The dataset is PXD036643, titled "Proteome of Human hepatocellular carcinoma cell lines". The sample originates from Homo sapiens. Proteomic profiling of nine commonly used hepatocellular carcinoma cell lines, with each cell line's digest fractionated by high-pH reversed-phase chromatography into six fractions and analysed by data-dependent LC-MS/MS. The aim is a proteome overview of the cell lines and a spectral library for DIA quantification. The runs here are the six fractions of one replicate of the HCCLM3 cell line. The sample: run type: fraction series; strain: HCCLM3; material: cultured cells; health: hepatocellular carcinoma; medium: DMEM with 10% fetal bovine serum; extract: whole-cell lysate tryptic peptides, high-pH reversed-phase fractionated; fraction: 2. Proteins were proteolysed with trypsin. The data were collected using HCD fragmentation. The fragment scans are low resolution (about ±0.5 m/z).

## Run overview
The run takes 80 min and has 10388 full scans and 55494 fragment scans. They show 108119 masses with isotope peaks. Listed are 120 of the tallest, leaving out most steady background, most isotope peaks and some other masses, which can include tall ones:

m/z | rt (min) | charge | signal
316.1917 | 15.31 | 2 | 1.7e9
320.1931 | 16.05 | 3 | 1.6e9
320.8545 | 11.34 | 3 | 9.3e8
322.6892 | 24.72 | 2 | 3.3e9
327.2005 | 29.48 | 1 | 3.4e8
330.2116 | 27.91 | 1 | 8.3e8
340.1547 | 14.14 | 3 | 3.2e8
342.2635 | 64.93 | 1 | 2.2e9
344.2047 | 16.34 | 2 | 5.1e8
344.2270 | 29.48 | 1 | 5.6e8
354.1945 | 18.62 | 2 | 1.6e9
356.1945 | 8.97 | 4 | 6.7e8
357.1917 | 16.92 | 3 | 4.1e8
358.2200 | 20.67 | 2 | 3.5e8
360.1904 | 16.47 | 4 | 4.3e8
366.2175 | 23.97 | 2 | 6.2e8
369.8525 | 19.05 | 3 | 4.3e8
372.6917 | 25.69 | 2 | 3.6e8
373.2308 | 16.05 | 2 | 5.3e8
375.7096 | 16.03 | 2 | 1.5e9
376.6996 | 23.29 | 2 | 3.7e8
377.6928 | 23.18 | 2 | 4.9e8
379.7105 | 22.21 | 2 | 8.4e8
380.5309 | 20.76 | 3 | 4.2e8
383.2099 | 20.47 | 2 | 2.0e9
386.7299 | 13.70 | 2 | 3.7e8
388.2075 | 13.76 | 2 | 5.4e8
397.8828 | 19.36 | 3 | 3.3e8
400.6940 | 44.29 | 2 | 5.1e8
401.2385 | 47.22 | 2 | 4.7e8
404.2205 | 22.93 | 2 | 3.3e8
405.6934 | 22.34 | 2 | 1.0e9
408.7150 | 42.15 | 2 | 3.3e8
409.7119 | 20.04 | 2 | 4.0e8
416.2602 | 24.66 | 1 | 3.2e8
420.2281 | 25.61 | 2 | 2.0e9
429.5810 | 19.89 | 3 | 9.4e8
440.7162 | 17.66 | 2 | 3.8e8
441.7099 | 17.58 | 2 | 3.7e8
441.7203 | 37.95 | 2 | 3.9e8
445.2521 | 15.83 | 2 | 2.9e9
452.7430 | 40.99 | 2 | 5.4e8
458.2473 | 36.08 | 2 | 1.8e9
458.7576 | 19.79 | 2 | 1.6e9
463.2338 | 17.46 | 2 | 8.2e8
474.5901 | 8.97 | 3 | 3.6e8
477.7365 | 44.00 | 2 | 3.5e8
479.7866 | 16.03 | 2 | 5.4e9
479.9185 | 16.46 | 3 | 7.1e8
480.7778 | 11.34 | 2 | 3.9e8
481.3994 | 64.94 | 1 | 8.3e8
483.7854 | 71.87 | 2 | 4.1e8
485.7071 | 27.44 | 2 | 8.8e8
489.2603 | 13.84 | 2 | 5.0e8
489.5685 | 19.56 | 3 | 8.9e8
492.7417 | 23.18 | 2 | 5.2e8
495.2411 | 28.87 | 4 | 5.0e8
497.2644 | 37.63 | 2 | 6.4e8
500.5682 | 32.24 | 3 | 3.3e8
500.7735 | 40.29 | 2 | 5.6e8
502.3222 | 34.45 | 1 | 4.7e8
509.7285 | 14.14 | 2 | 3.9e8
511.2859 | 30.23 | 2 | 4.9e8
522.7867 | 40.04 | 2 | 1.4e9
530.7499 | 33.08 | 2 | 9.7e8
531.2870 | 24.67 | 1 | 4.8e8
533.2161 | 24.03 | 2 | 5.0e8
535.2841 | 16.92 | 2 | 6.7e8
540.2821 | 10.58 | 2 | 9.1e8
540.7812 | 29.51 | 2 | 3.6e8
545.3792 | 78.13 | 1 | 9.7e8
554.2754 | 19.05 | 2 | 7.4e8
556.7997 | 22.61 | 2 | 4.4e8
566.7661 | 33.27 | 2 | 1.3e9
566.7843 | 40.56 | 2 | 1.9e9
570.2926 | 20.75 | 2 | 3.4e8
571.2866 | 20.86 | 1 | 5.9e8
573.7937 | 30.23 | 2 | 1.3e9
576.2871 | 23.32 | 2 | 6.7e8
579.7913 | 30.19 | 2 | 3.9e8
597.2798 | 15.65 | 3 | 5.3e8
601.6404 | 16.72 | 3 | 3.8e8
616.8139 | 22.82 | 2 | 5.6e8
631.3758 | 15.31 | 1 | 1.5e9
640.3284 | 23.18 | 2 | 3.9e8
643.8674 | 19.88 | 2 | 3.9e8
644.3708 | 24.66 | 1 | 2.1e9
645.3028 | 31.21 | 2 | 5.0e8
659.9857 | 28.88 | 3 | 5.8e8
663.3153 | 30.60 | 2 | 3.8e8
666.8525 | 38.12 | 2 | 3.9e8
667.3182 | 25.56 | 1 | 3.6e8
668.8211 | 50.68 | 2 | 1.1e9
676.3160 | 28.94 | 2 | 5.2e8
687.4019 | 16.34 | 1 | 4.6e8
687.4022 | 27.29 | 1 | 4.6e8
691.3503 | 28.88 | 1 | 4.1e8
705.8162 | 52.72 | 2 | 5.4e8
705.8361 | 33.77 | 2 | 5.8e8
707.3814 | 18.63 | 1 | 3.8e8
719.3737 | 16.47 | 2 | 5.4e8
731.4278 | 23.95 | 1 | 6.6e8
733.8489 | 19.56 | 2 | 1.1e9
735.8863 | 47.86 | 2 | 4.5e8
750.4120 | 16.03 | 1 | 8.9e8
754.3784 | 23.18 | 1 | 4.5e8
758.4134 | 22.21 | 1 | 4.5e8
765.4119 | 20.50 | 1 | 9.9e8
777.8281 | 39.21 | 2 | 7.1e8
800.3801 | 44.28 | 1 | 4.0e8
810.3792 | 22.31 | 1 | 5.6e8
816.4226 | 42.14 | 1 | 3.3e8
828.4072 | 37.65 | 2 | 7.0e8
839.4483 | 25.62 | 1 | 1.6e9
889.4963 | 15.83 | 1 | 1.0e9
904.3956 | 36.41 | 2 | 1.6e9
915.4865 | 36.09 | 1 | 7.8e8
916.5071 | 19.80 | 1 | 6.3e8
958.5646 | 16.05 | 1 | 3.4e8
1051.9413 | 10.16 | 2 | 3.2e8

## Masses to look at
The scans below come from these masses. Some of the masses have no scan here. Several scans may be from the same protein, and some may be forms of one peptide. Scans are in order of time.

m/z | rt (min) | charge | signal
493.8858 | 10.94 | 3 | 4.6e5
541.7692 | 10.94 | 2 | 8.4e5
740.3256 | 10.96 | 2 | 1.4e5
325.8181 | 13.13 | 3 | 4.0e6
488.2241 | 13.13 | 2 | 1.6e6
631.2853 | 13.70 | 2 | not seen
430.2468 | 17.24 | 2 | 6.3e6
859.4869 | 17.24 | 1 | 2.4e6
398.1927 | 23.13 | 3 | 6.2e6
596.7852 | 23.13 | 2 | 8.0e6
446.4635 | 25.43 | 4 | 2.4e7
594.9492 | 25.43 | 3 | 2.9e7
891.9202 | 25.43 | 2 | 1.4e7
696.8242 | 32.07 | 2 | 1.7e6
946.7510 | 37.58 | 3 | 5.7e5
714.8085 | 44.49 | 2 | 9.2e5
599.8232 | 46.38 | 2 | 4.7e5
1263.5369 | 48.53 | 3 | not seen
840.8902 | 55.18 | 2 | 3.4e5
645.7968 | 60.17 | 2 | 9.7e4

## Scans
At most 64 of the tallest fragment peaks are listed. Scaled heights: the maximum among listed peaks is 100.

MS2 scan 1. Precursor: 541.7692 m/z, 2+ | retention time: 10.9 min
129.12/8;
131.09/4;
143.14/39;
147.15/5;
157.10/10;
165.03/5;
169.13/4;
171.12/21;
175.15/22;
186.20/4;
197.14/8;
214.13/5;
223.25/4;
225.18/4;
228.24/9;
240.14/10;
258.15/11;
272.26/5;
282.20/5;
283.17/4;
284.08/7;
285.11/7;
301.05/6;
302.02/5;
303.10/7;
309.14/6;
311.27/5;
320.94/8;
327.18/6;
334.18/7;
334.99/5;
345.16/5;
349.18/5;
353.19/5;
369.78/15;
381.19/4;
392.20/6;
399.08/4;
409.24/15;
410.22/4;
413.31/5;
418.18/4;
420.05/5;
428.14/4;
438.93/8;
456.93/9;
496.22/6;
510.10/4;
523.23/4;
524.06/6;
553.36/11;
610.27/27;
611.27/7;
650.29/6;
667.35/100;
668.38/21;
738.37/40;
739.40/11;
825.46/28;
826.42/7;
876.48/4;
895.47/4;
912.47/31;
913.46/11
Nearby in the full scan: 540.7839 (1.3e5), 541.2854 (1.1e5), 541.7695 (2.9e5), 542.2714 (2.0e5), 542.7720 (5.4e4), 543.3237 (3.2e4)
Proposed sequence: GLSSAGGGSPHR
Confidence: 99%
Explained peaks:
- y1, 175.15
- y3, 409.24
- y4, 496.22
- y5, 553.36
- y6, 610.27
- y7, 667.35
- y7^2+, 334.18
- y8, 738.37
- y8^2+, 369.78
- y9, 825.46
- y10, 912.47
- y10^2+, 456.93
- b2, 171.12
- b3, 258.15
- b4, 345.16
- y1-18, 157.10
- y3-17, 392.20
- y7-17, 650.29
- y10-17, 895.47
- b3-18, 240.14
- b4-18, 327.18
- a2, 143.14
- y3 isotope, 410.22
- y6 isotope, 611.27
- y7 isotope, 668.38
- y8 isotope, 739.40
- y9 isotope, 826.42
- y10 isotope, 913.46

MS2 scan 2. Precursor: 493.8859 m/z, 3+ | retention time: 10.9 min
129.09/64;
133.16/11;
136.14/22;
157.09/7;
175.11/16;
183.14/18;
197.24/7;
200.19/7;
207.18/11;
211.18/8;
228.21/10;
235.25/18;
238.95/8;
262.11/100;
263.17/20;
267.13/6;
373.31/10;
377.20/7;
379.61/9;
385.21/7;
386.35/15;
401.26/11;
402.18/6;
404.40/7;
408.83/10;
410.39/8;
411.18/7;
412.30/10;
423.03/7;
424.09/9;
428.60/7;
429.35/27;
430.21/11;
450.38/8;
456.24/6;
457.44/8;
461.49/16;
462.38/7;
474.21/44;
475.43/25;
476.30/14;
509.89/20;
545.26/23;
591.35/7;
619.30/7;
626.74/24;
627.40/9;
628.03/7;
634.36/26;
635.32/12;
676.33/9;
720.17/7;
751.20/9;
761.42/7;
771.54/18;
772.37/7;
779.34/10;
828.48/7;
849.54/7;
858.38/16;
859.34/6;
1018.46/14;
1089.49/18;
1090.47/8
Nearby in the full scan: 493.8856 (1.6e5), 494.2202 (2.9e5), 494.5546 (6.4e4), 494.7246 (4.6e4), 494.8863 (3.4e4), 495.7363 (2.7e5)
Proposed sequence: KVYAC(cam)SHC(cam)PDSR
Confidence: 99%
Explained peaks:
- y1, 175.11
- y2, 262.11
- y3, 377.20
- y4, 474.21
- y5, 634.36
- y6, 771.54
- y6^2+, 386.35
- y7, 858.38
- y8, 1018.46
- y8^2+, 509.89
- y9, 1089.49
- y9^2+, 545.26
- y10^2+, 626.74
- y11^2+, 676.33
- b2, 228.21
- b7^2+, 424.09
- y1-18, 157.09
- y4-18, 456.24
- b2-17, 211.18
- b3-18, 373.31
- b7-18, 828.48
- a2, 200.19
- Y immonium, 136.14
- y5 isotope, 635.32
- y6 isotope, 772.37
- y7 isotope, 859.34
- y9 isotope, 1090.47

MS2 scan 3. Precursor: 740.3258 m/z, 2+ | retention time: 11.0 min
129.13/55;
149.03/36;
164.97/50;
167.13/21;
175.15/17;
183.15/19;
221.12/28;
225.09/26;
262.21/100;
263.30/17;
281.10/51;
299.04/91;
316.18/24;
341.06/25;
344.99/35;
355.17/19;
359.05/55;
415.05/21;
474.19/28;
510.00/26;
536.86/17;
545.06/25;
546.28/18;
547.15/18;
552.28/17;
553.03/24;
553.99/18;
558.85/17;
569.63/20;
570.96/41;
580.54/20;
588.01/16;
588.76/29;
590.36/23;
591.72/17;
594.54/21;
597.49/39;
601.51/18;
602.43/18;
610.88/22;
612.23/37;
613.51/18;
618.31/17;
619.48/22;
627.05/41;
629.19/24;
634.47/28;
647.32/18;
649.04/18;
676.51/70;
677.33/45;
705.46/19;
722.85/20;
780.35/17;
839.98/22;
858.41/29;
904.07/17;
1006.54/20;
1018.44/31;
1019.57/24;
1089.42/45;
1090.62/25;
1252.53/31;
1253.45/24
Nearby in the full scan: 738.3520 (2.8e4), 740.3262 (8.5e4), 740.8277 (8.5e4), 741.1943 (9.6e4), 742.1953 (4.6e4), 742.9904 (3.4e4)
Same neutral mass as scan 2, in a different charge state and at about the same time. The peaks in common include that scan's y2, y4, y7, y8, y8^2+, y9, y10^2+ and y11^2+.
Proposed sequence: KVYAC(cam)SHC(cam)PDSR
Confidence: 99%
Explained peaks:
- y1, 175.15
- y2, 262.21
- y4, 474.19
- y7, 858.41
- y8, 1018.44
- y8^2+, 510.00
- y9, 1089.42
- y10, 1252.53
- y10^2+, 627.05
- y11^2+, 676.51
- b6^2+, 355.17
- b8, 1006.54
- b9^2+, 552.28
- y8 isotope, 1019.57
- y10 isotope, 1253.45

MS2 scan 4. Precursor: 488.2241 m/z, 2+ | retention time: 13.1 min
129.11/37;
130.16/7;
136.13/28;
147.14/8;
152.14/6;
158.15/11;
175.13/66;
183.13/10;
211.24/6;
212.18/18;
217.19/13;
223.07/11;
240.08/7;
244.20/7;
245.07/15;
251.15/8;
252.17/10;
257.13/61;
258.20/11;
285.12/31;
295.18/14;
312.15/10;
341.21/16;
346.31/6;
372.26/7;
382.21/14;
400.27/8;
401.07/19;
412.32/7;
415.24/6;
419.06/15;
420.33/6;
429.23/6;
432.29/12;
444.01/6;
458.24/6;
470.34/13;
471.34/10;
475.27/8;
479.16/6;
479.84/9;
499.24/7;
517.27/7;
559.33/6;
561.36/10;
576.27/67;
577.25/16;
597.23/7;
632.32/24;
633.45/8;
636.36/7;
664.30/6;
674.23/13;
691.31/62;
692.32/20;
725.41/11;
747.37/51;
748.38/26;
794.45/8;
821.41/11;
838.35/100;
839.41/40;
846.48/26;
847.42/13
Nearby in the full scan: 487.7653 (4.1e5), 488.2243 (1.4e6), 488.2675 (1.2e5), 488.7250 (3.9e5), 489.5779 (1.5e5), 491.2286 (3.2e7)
Proposed sequence: HFDTYHR
Confidence: 99%
Explained peaks:
- y1, 175.13
- y2, 312.15
- y3, 475.27
- y4, 576.27
- y5, 691.31
- y5^2+, 346.31
- y6, 838.35
- b2, 285.12
- b3, 400.27
- b5, 664.30
- y2-17, 295.18
- y3-17, 458.24
- y4-17, 559.33
- y5-17, 674.23
- b3-18, 382.21
- a2, 257.13
- a3, 372.26
- a5, 636.36
- parent-18^2+, 479.16
- Y immonium, 136.13
- y4 isotope, 577.25
- y5 isotope, 692.32
- y6 isotope, 839.41

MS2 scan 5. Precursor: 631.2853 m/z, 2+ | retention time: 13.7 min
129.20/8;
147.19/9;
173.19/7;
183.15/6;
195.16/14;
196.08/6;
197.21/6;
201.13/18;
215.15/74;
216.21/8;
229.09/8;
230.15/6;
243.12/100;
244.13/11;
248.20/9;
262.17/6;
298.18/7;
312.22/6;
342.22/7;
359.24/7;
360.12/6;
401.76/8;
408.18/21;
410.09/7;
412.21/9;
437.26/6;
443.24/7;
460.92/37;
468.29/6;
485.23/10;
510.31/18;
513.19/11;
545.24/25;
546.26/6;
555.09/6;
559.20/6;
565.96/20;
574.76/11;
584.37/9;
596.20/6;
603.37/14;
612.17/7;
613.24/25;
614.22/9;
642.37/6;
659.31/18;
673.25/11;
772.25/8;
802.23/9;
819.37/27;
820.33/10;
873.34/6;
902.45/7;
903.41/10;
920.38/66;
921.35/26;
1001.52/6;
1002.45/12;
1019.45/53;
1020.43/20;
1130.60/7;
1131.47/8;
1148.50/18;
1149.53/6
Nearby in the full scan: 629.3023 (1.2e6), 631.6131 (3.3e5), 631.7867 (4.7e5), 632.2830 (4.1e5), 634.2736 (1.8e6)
Proposed sequence: IEVTC(cam)NHC(cam)TK
Confidence: 99%
Explained peaks:
- y1, 147.19
- y2, 248.20
- y3, 408.18
- y4, 545.24
- y5, 659.31
- y6, 819.37
- y6^2+, 410.09
- y7, 920.38
- y7^2+, 460.92
- y8, 1019.45
- y8^2+, 510.31
- y9, 1148.50
- y9^2+, 574.76
- b2, 243.12
- b3, 342.22
- b4, 443.24
- b5, 603.37
- y1-18, 129.20
- y5-17, 642.37
- y6-17, 802.23
- y7-18, 902.45
- y7-17, 903.41
- y8-18, 1001.52
- y8-17, 1002.45
- y9-18, 1130.60
- y9-17, 1131.47
- y9-18^2+, 565.96
- a2, 215.15
- y4 isotope, 546.26
- y6 isotope, 820.33
- y7 isotope, 921.35
- y8 isotope, 1020.43
- y9 isotope, 1149.53

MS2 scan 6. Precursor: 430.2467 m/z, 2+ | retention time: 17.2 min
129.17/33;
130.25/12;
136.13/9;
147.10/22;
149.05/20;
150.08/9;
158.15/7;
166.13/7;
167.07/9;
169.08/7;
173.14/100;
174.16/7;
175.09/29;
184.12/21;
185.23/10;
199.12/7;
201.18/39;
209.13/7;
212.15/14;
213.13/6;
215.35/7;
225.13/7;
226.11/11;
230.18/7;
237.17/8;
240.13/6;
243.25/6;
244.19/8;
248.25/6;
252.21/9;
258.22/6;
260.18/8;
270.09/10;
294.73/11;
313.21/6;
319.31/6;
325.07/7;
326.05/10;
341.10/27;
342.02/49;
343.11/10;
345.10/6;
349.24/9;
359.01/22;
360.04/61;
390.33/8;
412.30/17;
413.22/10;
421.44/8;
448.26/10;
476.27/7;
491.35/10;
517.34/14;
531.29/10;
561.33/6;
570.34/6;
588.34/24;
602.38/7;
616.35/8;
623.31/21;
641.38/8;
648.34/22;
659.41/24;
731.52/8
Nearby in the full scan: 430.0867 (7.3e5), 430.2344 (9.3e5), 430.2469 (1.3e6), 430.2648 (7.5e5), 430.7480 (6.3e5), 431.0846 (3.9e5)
Proposed sequence: KETKEPK
Confidence: 85%
Explained peaks:
- y1, 147.10
- y2, 244.19
- y5, 602.38
- y6, 731.52
- b2, 258.22
- b3, 359.01
- b5, 616.35
- y1-18, 129.17
- y2-18, 226.11
- b2-18, 240.13
- b3-18, 341.10
- b3-17, 342.02
- a2, 230.18
- parent-18^2+, 421.44

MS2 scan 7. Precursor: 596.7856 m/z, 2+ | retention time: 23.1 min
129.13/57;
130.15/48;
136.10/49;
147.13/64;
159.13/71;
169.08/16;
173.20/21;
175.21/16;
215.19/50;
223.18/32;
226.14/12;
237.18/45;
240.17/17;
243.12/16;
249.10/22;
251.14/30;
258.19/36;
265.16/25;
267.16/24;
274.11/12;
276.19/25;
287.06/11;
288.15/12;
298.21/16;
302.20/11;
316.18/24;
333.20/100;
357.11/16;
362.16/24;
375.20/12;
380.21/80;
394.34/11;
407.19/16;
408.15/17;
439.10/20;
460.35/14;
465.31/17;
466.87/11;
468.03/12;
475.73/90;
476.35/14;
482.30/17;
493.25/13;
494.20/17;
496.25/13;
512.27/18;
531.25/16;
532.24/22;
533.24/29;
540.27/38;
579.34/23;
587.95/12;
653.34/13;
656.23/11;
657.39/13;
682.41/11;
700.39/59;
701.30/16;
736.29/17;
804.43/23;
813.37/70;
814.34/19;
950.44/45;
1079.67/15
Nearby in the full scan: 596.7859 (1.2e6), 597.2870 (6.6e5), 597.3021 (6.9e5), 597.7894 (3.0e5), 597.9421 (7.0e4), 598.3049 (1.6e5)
Proposed sequence: LEHLC(cam)TYEK
Confidence: 99%
Explained peaks:
- y1, 147.13
- y2, 276.19
- y3, 439.10
- y4, 540.27
- y5, 700.39
- y6, 813.37
- y6^2+, 407.19
- y7, 950.44
- y7^2+, 475.73
- b2, 243.12
- b3, 380.21
- b4, 493.25
- b5, 653.34
- y1-18, 129.13
- y2-18, 258.19
- b3-18, 362.16
- b6-18, 736.29
- a2, 215.19
- a4, 465.31
- parent-18^2+, 587.95
- Y immonium, 136.10
- y5 isotope, 701.30
- y6 isotope, 814.34

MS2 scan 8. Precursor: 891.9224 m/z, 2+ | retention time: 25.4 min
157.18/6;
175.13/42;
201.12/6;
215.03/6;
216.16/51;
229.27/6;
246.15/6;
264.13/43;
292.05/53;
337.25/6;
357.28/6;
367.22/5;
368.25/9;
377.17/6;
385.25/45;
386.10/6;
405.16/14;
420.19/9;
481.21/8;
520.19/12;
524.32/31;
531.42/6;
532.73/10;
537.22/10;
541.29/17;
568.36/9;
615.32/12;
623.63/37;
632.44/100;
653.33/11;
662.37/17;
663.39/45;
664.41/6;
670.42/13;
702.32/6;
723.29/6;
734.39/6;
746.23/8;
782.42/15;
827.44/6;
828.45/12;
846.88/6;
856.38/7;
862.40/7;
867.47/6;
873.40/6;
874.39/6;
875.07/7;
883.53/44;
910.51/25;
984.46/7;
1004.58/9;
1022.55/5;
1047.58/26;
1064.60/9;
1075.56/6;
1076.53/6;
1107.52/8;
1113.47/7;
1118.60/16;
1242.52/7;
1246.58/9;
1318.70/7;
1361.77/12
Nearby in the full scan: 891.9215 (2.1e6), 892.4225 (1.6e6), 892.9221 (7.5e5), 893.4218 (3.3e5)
Proposed sequence: C(cam)MIDQAHQEERPIR
Confidence: 99%
Explained peaks:
- y1, 175.13
- y3, 385.25
- y4, 541.29
- y5, 670.42
- y8, 1064.60
- y8^2+, 532.73
- y9^2+, 568.36
- y10^2+, 632.44
- b2, 292.05
- b3, 405.16
- b4, 520.19
- b7, 856.38
- b8, 984.46
- b9, 1113.47
- b10, 1242.52
- y1-18, 157.18
- y3-18, 367.22
- y3-17, 368.25
- y5-17, 653.33
- y6-17, 782.42
- y7-17, 910.51
- y8-17, 1047.58
- y9-17, 1118.60
- y10-17, 1246.58
- b6-17, 702.32
- a2, 264.13
- a3, 377.17
- y3 isotope, 386.10

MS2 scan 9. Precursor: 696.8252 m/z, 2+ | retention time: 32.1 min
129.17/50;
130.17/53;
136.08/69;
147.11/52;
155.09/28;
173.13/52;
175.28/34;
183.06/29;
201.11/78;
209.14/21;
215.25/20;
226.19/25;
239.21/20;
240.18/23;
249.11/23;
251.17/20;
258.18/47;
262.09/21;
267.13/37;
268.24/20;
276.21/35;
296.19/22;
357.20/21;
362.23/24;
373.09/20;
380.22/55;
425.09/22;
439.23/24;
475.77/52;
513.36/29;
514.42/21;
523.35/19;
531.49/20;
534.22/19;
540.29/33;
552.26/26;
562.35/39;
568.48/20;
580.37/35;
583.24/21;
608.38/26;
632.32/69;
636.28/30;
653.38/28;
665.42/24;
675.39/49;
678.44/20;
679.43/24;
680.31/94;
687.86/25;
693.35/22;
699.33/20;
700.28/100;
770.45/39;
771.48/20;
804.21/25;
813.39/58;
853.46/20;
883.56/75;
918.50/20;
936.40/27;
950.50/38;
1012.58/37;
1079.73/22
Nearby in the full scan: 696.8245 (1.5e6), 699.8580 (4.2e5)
Compared with scan 7, the neutral mass is about 200.08 Da heavier. The peaks in common include that scan's y1, y2, y3, y4, y5, y6, y7 and y7^2+. Moved by the same mass: that scan's b3 to 580.37 (b5 here), b4 to 693.35 (b6 here), b5 to 853.46 (b7 here).
Proposed sequence: EALEHLC(cam)TYEK
Confidence: 99%
Explained peaks:
- y1, 147.11
- y2, 276.21
- y3, 439.23
- y4, 540.29
- y5, 700.28
- y6, 813.39
- y7, 950.50
- y7^2+, 475.77
- y10^2+, 632.32
- b2, 201.11
- b5, 580.37
- b6, 693.35
- b7, 853.46
- y1-18, 129.17
- y4-17, 523.35
- b2-18, 183.06
- b3-18, 296.19
- b6-18, 675.39
- b8-18, 936.40
- a2, 173.13
- a5, 552.26
- a6, 665.42
- parent-18^2+, 687.86
- Y immonium, 136.08

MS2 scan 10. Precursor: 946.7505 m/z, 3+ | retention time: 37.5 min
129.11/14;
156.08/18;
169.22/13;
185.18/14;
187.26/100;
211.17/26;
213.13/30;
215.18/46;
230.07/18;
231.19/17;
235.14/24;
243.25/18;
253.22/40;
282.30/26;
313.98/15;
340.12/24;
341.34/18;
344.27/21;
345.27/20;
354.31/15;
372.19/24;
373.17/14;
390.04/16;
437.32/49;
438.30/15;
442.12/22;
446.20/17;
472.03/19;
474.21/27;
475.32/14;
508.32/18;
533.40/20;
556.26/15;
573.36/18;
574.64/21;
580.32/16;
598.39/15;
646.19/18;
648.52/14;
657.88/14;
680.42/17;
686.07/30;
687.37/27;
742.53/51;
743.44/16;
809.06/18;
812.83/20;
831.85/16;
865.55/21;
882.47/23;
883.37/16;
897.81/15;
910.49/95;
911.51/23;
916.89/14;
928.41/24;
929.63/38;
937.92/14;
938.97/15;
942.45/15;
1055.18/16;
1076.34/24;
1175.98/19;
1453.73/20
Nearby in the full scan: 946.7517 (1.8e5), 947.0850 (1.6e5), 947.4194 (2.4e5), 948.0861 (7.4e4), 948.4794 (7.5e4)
Proposed sequence: TLETQPLAPDC(cam)C(cam)PSDQDPAPAHPSPH
Confidence: 90%
Explained peaks:
- y1, 156.08
- y2, 253.22
- y3, 340.12
- y4, 437.32
- y9, 910.49
- y19^3+, 686.07
- b2, 215.18
- b3, 344.27
- b5, 573.36
- a2, 187.26
- b5-17 or y5-18, 556.26
- y7 or b13^2+, 742.53
- y4 isotope, 438.30
- y9 isotope, 911.51

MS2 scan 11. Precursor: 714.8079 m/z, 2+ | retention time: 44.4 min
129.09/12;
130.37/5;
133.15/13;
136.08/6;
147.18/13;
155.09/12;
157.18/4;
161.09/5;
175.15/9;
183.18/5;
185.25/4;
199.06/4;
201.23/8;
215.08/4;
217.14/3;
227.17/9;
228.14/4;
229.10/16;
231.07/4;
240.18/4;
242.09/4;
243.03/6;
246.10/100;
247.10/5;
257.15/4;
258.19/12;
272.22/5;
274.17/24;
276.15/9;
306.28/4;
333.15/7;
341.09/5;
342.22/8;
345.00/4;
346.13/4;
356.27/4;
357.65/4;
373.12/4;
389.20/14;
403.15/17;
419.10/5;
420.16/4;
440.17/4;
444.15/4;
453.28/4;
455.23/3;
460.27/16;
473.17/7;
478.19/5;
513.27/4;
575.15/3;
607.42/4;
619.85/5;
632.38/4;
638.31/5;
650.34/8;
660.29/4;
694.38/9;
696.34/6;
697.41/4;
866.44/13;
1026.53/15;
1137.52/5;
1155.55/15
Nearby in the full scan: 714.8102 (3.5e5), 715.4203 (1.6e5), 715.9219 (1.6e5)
Proposed sequence: C(cam)LEC(cam)GDSFALEK
Confidence: 98%
Explained peaks:
- y1, 147.18
- y2, 276.15
- y3, 389.20
- y4, 460.27
- y5, 607.42
- y6, 694.38
- y8, 866.44
- y9, 1026.53
- y10, 1155.55
- b2, 274.17
- b3, 403.15
- y1-18, 129.09
- y2-18, 258.19
- y10-18, 1137.52
- b2-17, 257.15
- a1, 133.15
- a2, 246.10

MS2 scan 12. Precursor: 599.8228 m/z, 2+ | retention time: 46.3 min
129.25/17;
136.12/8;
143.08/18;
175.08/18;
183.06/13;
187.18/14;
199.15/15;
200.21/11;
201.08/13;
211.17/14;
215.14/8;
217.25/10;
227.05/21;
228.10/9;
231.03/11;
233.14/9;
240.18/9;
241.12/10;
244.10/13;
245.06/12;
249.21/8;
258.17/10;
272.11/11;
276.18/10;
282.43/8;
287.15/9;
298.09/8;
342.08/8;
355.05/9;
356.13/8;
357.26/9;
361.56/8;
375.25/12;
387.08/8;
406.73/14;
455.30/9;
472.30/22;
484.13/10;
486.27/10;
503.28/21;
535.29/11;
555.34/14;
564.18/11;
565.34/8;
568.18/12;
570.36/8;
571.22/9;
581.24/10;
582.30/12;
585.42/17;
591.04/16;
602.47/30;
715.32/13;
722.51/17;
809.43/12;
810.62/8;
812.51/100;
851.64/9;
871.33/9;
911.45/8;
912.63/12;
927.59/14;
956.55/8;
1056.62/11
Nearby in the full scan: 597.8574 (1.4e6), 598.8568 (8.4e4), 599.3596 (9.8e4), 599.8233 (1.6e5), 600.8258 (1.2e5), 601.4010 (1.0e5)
Proposed sequence: AAEDPLVQSLR
Confidence: 99%
Explained peaks:
- y1, 175.08
- y3, 375.25
- y4, 503.28
- y5, 602.47
- y6, 715.32
- y7, 812.51
- y7^2+, 406.73
- y8, 927.59
- y9, 1056.62
- b2, 143.08
- b3, 272.11
- b4, 387.08
- b5, 484.13
- b9, 911.45
- y3-18, 357.26
- y4-17, 486.27
- a3, 244.10
- parent-18^2+, 591.04

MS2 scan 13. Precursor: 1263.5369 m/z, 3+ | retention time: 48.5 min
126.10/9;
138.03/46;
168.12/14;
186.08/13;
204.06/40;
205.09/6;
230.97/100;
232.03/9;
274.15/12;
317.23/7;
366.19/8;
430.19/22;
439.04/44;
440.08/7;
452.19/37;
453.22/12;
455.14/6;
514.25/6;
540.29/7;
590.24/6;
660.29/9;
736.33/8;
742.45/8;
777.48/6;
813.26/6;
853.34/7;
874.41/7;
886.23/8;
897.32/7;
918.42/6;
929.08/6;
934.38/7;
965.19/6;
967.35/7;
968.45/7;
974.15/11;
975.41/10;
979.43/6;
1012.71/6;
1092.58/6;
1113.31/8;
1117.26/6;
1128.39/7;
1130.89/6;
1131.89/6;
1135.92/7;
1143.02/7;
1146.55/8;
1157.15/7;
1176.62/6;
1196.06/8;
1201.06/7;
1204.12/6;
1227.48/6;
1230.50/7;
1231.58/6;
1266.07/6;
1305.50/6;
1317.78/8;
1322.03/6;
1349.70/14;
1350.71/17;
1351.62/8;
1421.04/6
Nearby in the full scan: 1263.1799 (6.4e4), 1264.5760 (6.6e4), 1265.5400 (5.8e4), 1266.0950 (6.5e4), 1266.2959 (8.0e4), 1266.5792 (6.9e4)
Proposed sequence: unassigned

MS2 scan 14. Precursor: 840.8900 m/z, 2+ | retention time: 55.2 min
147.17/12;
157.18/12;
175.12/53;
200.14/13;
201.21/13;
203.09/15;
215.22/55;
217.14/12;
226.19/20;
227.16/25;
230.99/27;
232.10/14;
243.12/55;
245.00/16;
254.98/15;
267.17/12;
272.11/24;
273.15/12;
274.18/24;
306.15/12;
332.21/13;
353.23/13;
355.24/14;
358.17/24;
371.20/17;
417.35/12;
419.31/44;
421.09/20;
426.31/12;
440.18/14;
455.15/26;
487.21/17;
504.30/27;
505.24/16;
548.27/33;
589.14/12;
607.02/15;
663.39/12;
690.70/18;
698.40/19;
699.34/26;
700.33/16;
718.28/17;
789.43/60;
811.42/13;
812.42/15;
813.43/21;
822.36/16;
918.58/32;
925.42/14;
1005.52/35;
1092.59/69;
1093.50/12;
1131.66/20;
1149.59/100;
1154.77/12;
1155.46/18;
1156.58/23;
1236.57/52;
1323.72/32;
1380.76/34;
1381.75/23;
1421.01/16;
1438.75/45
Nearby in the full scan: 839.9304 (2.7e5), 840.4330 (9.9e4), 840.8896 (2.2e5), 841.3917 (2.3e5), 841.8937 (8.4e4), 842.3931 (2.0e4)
Proposed sequence: LEDSSGSSELQEIMR
Confidence: 99%
Explained peaks:
- y1, 175.12
- y2, 306.15
- y3, 419.31
- y4, 548.27
- y6, 789.43
- y7, 918.58
- y8, 1005.52
- y9, 1092.59
- y10, 1149.59
- y11, 1236.57
- y12, 1323.72
- y13, 1438.75
- b2, 243.12
- b3, 358.17
- b6, 589.14
- y1-18, 157.18
- a2, 215.22
- a5, 504.30
- y9 isotope, 1093.50

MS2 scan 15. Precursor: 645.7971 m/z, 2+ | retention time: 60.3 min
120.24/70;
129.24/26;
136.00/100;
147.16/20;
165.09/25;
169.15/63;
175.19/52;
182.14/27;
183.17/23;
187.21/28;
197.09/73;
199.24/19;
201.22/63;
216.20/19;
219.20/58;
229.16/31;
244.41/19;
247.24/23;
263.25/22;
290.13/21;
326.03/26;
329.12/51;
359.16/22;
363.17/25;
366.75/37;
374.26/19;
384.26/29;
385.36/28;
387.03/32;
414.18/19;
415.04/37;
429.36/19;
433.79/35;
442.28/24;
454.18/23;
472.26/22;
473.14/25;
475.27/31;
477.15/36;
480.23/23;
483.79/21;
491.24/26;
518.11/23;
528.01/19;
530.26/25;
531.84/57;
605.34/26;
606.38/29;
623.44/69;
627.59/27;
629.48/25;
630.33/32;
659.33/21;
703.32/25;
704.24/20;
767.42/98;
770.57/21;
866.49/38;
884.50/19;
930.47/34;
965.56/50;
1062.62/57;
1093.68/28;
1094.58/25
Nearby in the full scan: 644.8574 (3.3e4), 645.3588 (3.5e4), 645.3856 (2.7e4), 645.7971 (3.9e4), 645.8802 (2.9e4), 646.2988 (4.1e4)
Proposed sequence: DKPTYDEIFY
Confidence: 55%
Other possibilities: AEQLQDAEEEK isolated at M+1 [10%]
Explained peaks (first sequence):
- y1, 182.14
- y2, 329.12
- b5, 605.34
- b6-17, 703.32
- a2, 216.20
- a4, 414.18
- y3 or b4, 442.28
- F immonium, 120.24
- Y immonium, 136.00

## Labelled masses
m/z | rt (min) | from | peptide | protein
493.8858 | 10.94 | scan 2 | KVYAC(cam)SHC(cam)PDSR | ZNF532
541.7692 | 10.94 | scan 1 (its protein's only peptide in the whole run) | GLSSAGGGSPHR | BRF1 (rests on one peptide)
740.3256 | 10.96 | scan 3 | KVYAC(cam)SHC(cam)PDSR | ZNF532
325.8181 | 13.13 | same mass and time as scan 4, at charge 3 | HFDTYHR | PKP2
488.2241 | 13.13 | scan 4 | HFDTYHR | PKP2
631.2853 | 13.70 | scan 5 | IEVTC(cam)NHC(cam)TK | ZNF532
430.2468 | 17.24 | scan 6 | KETKEPK | SEC16A
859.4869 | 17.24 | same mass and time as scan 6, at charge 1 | KETKEPK | SEC16A
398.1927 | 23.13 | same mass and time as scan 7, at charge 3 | LEHLC(cam)TYEK | NAA15
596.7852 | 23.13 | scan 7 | LEHLC(cam)TYEK | NAA15
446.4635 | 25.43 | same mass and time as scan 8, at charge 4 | C(cam)MIDQAHQEERPIR | EIF3K
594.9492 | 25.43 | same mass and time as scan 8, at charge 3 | C(cam)MIDQAHQEERPIR | EIF3K
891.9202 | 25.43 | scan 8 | C(cam)MIDQAHQEERPIR | EIF3K
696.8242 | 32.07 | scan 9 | EALEHLC(cam)TYEK | NAA15
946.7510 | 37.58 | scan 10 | TLETQPLAPDC(cam)C(cam)PSDQDPAPAHPSPH | WRAP53
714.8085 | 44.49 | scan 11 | C(cam)LEC(cam)GDSFALEK | ZNF532
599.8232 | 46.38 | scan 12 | AAEDPLVQSLR | LSS
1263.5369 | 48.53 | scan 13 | not assigned | -
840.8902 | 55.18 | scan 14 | LEDSSGSSELQEIMR | EPS8
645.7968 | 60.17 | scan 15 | DKPTYDEIFY (uncertain) | EHD1, if the peptide is right

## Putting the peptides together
- Scans 2, 3, 5 and 11: 3 peptides of Zinc finger protein 532 (ZNF532, Q9HCE3). These scans cover residues 618-629, 642-651 and 1083-1094 of its 1301 residues.
- Scans 7 and 9: 2 peptides of N-alpha-acetyltransferase 15, NatA auxiliary subunit (NAA15, Q9BXJ9). These scans cover residues 208-218 of its 866 residues.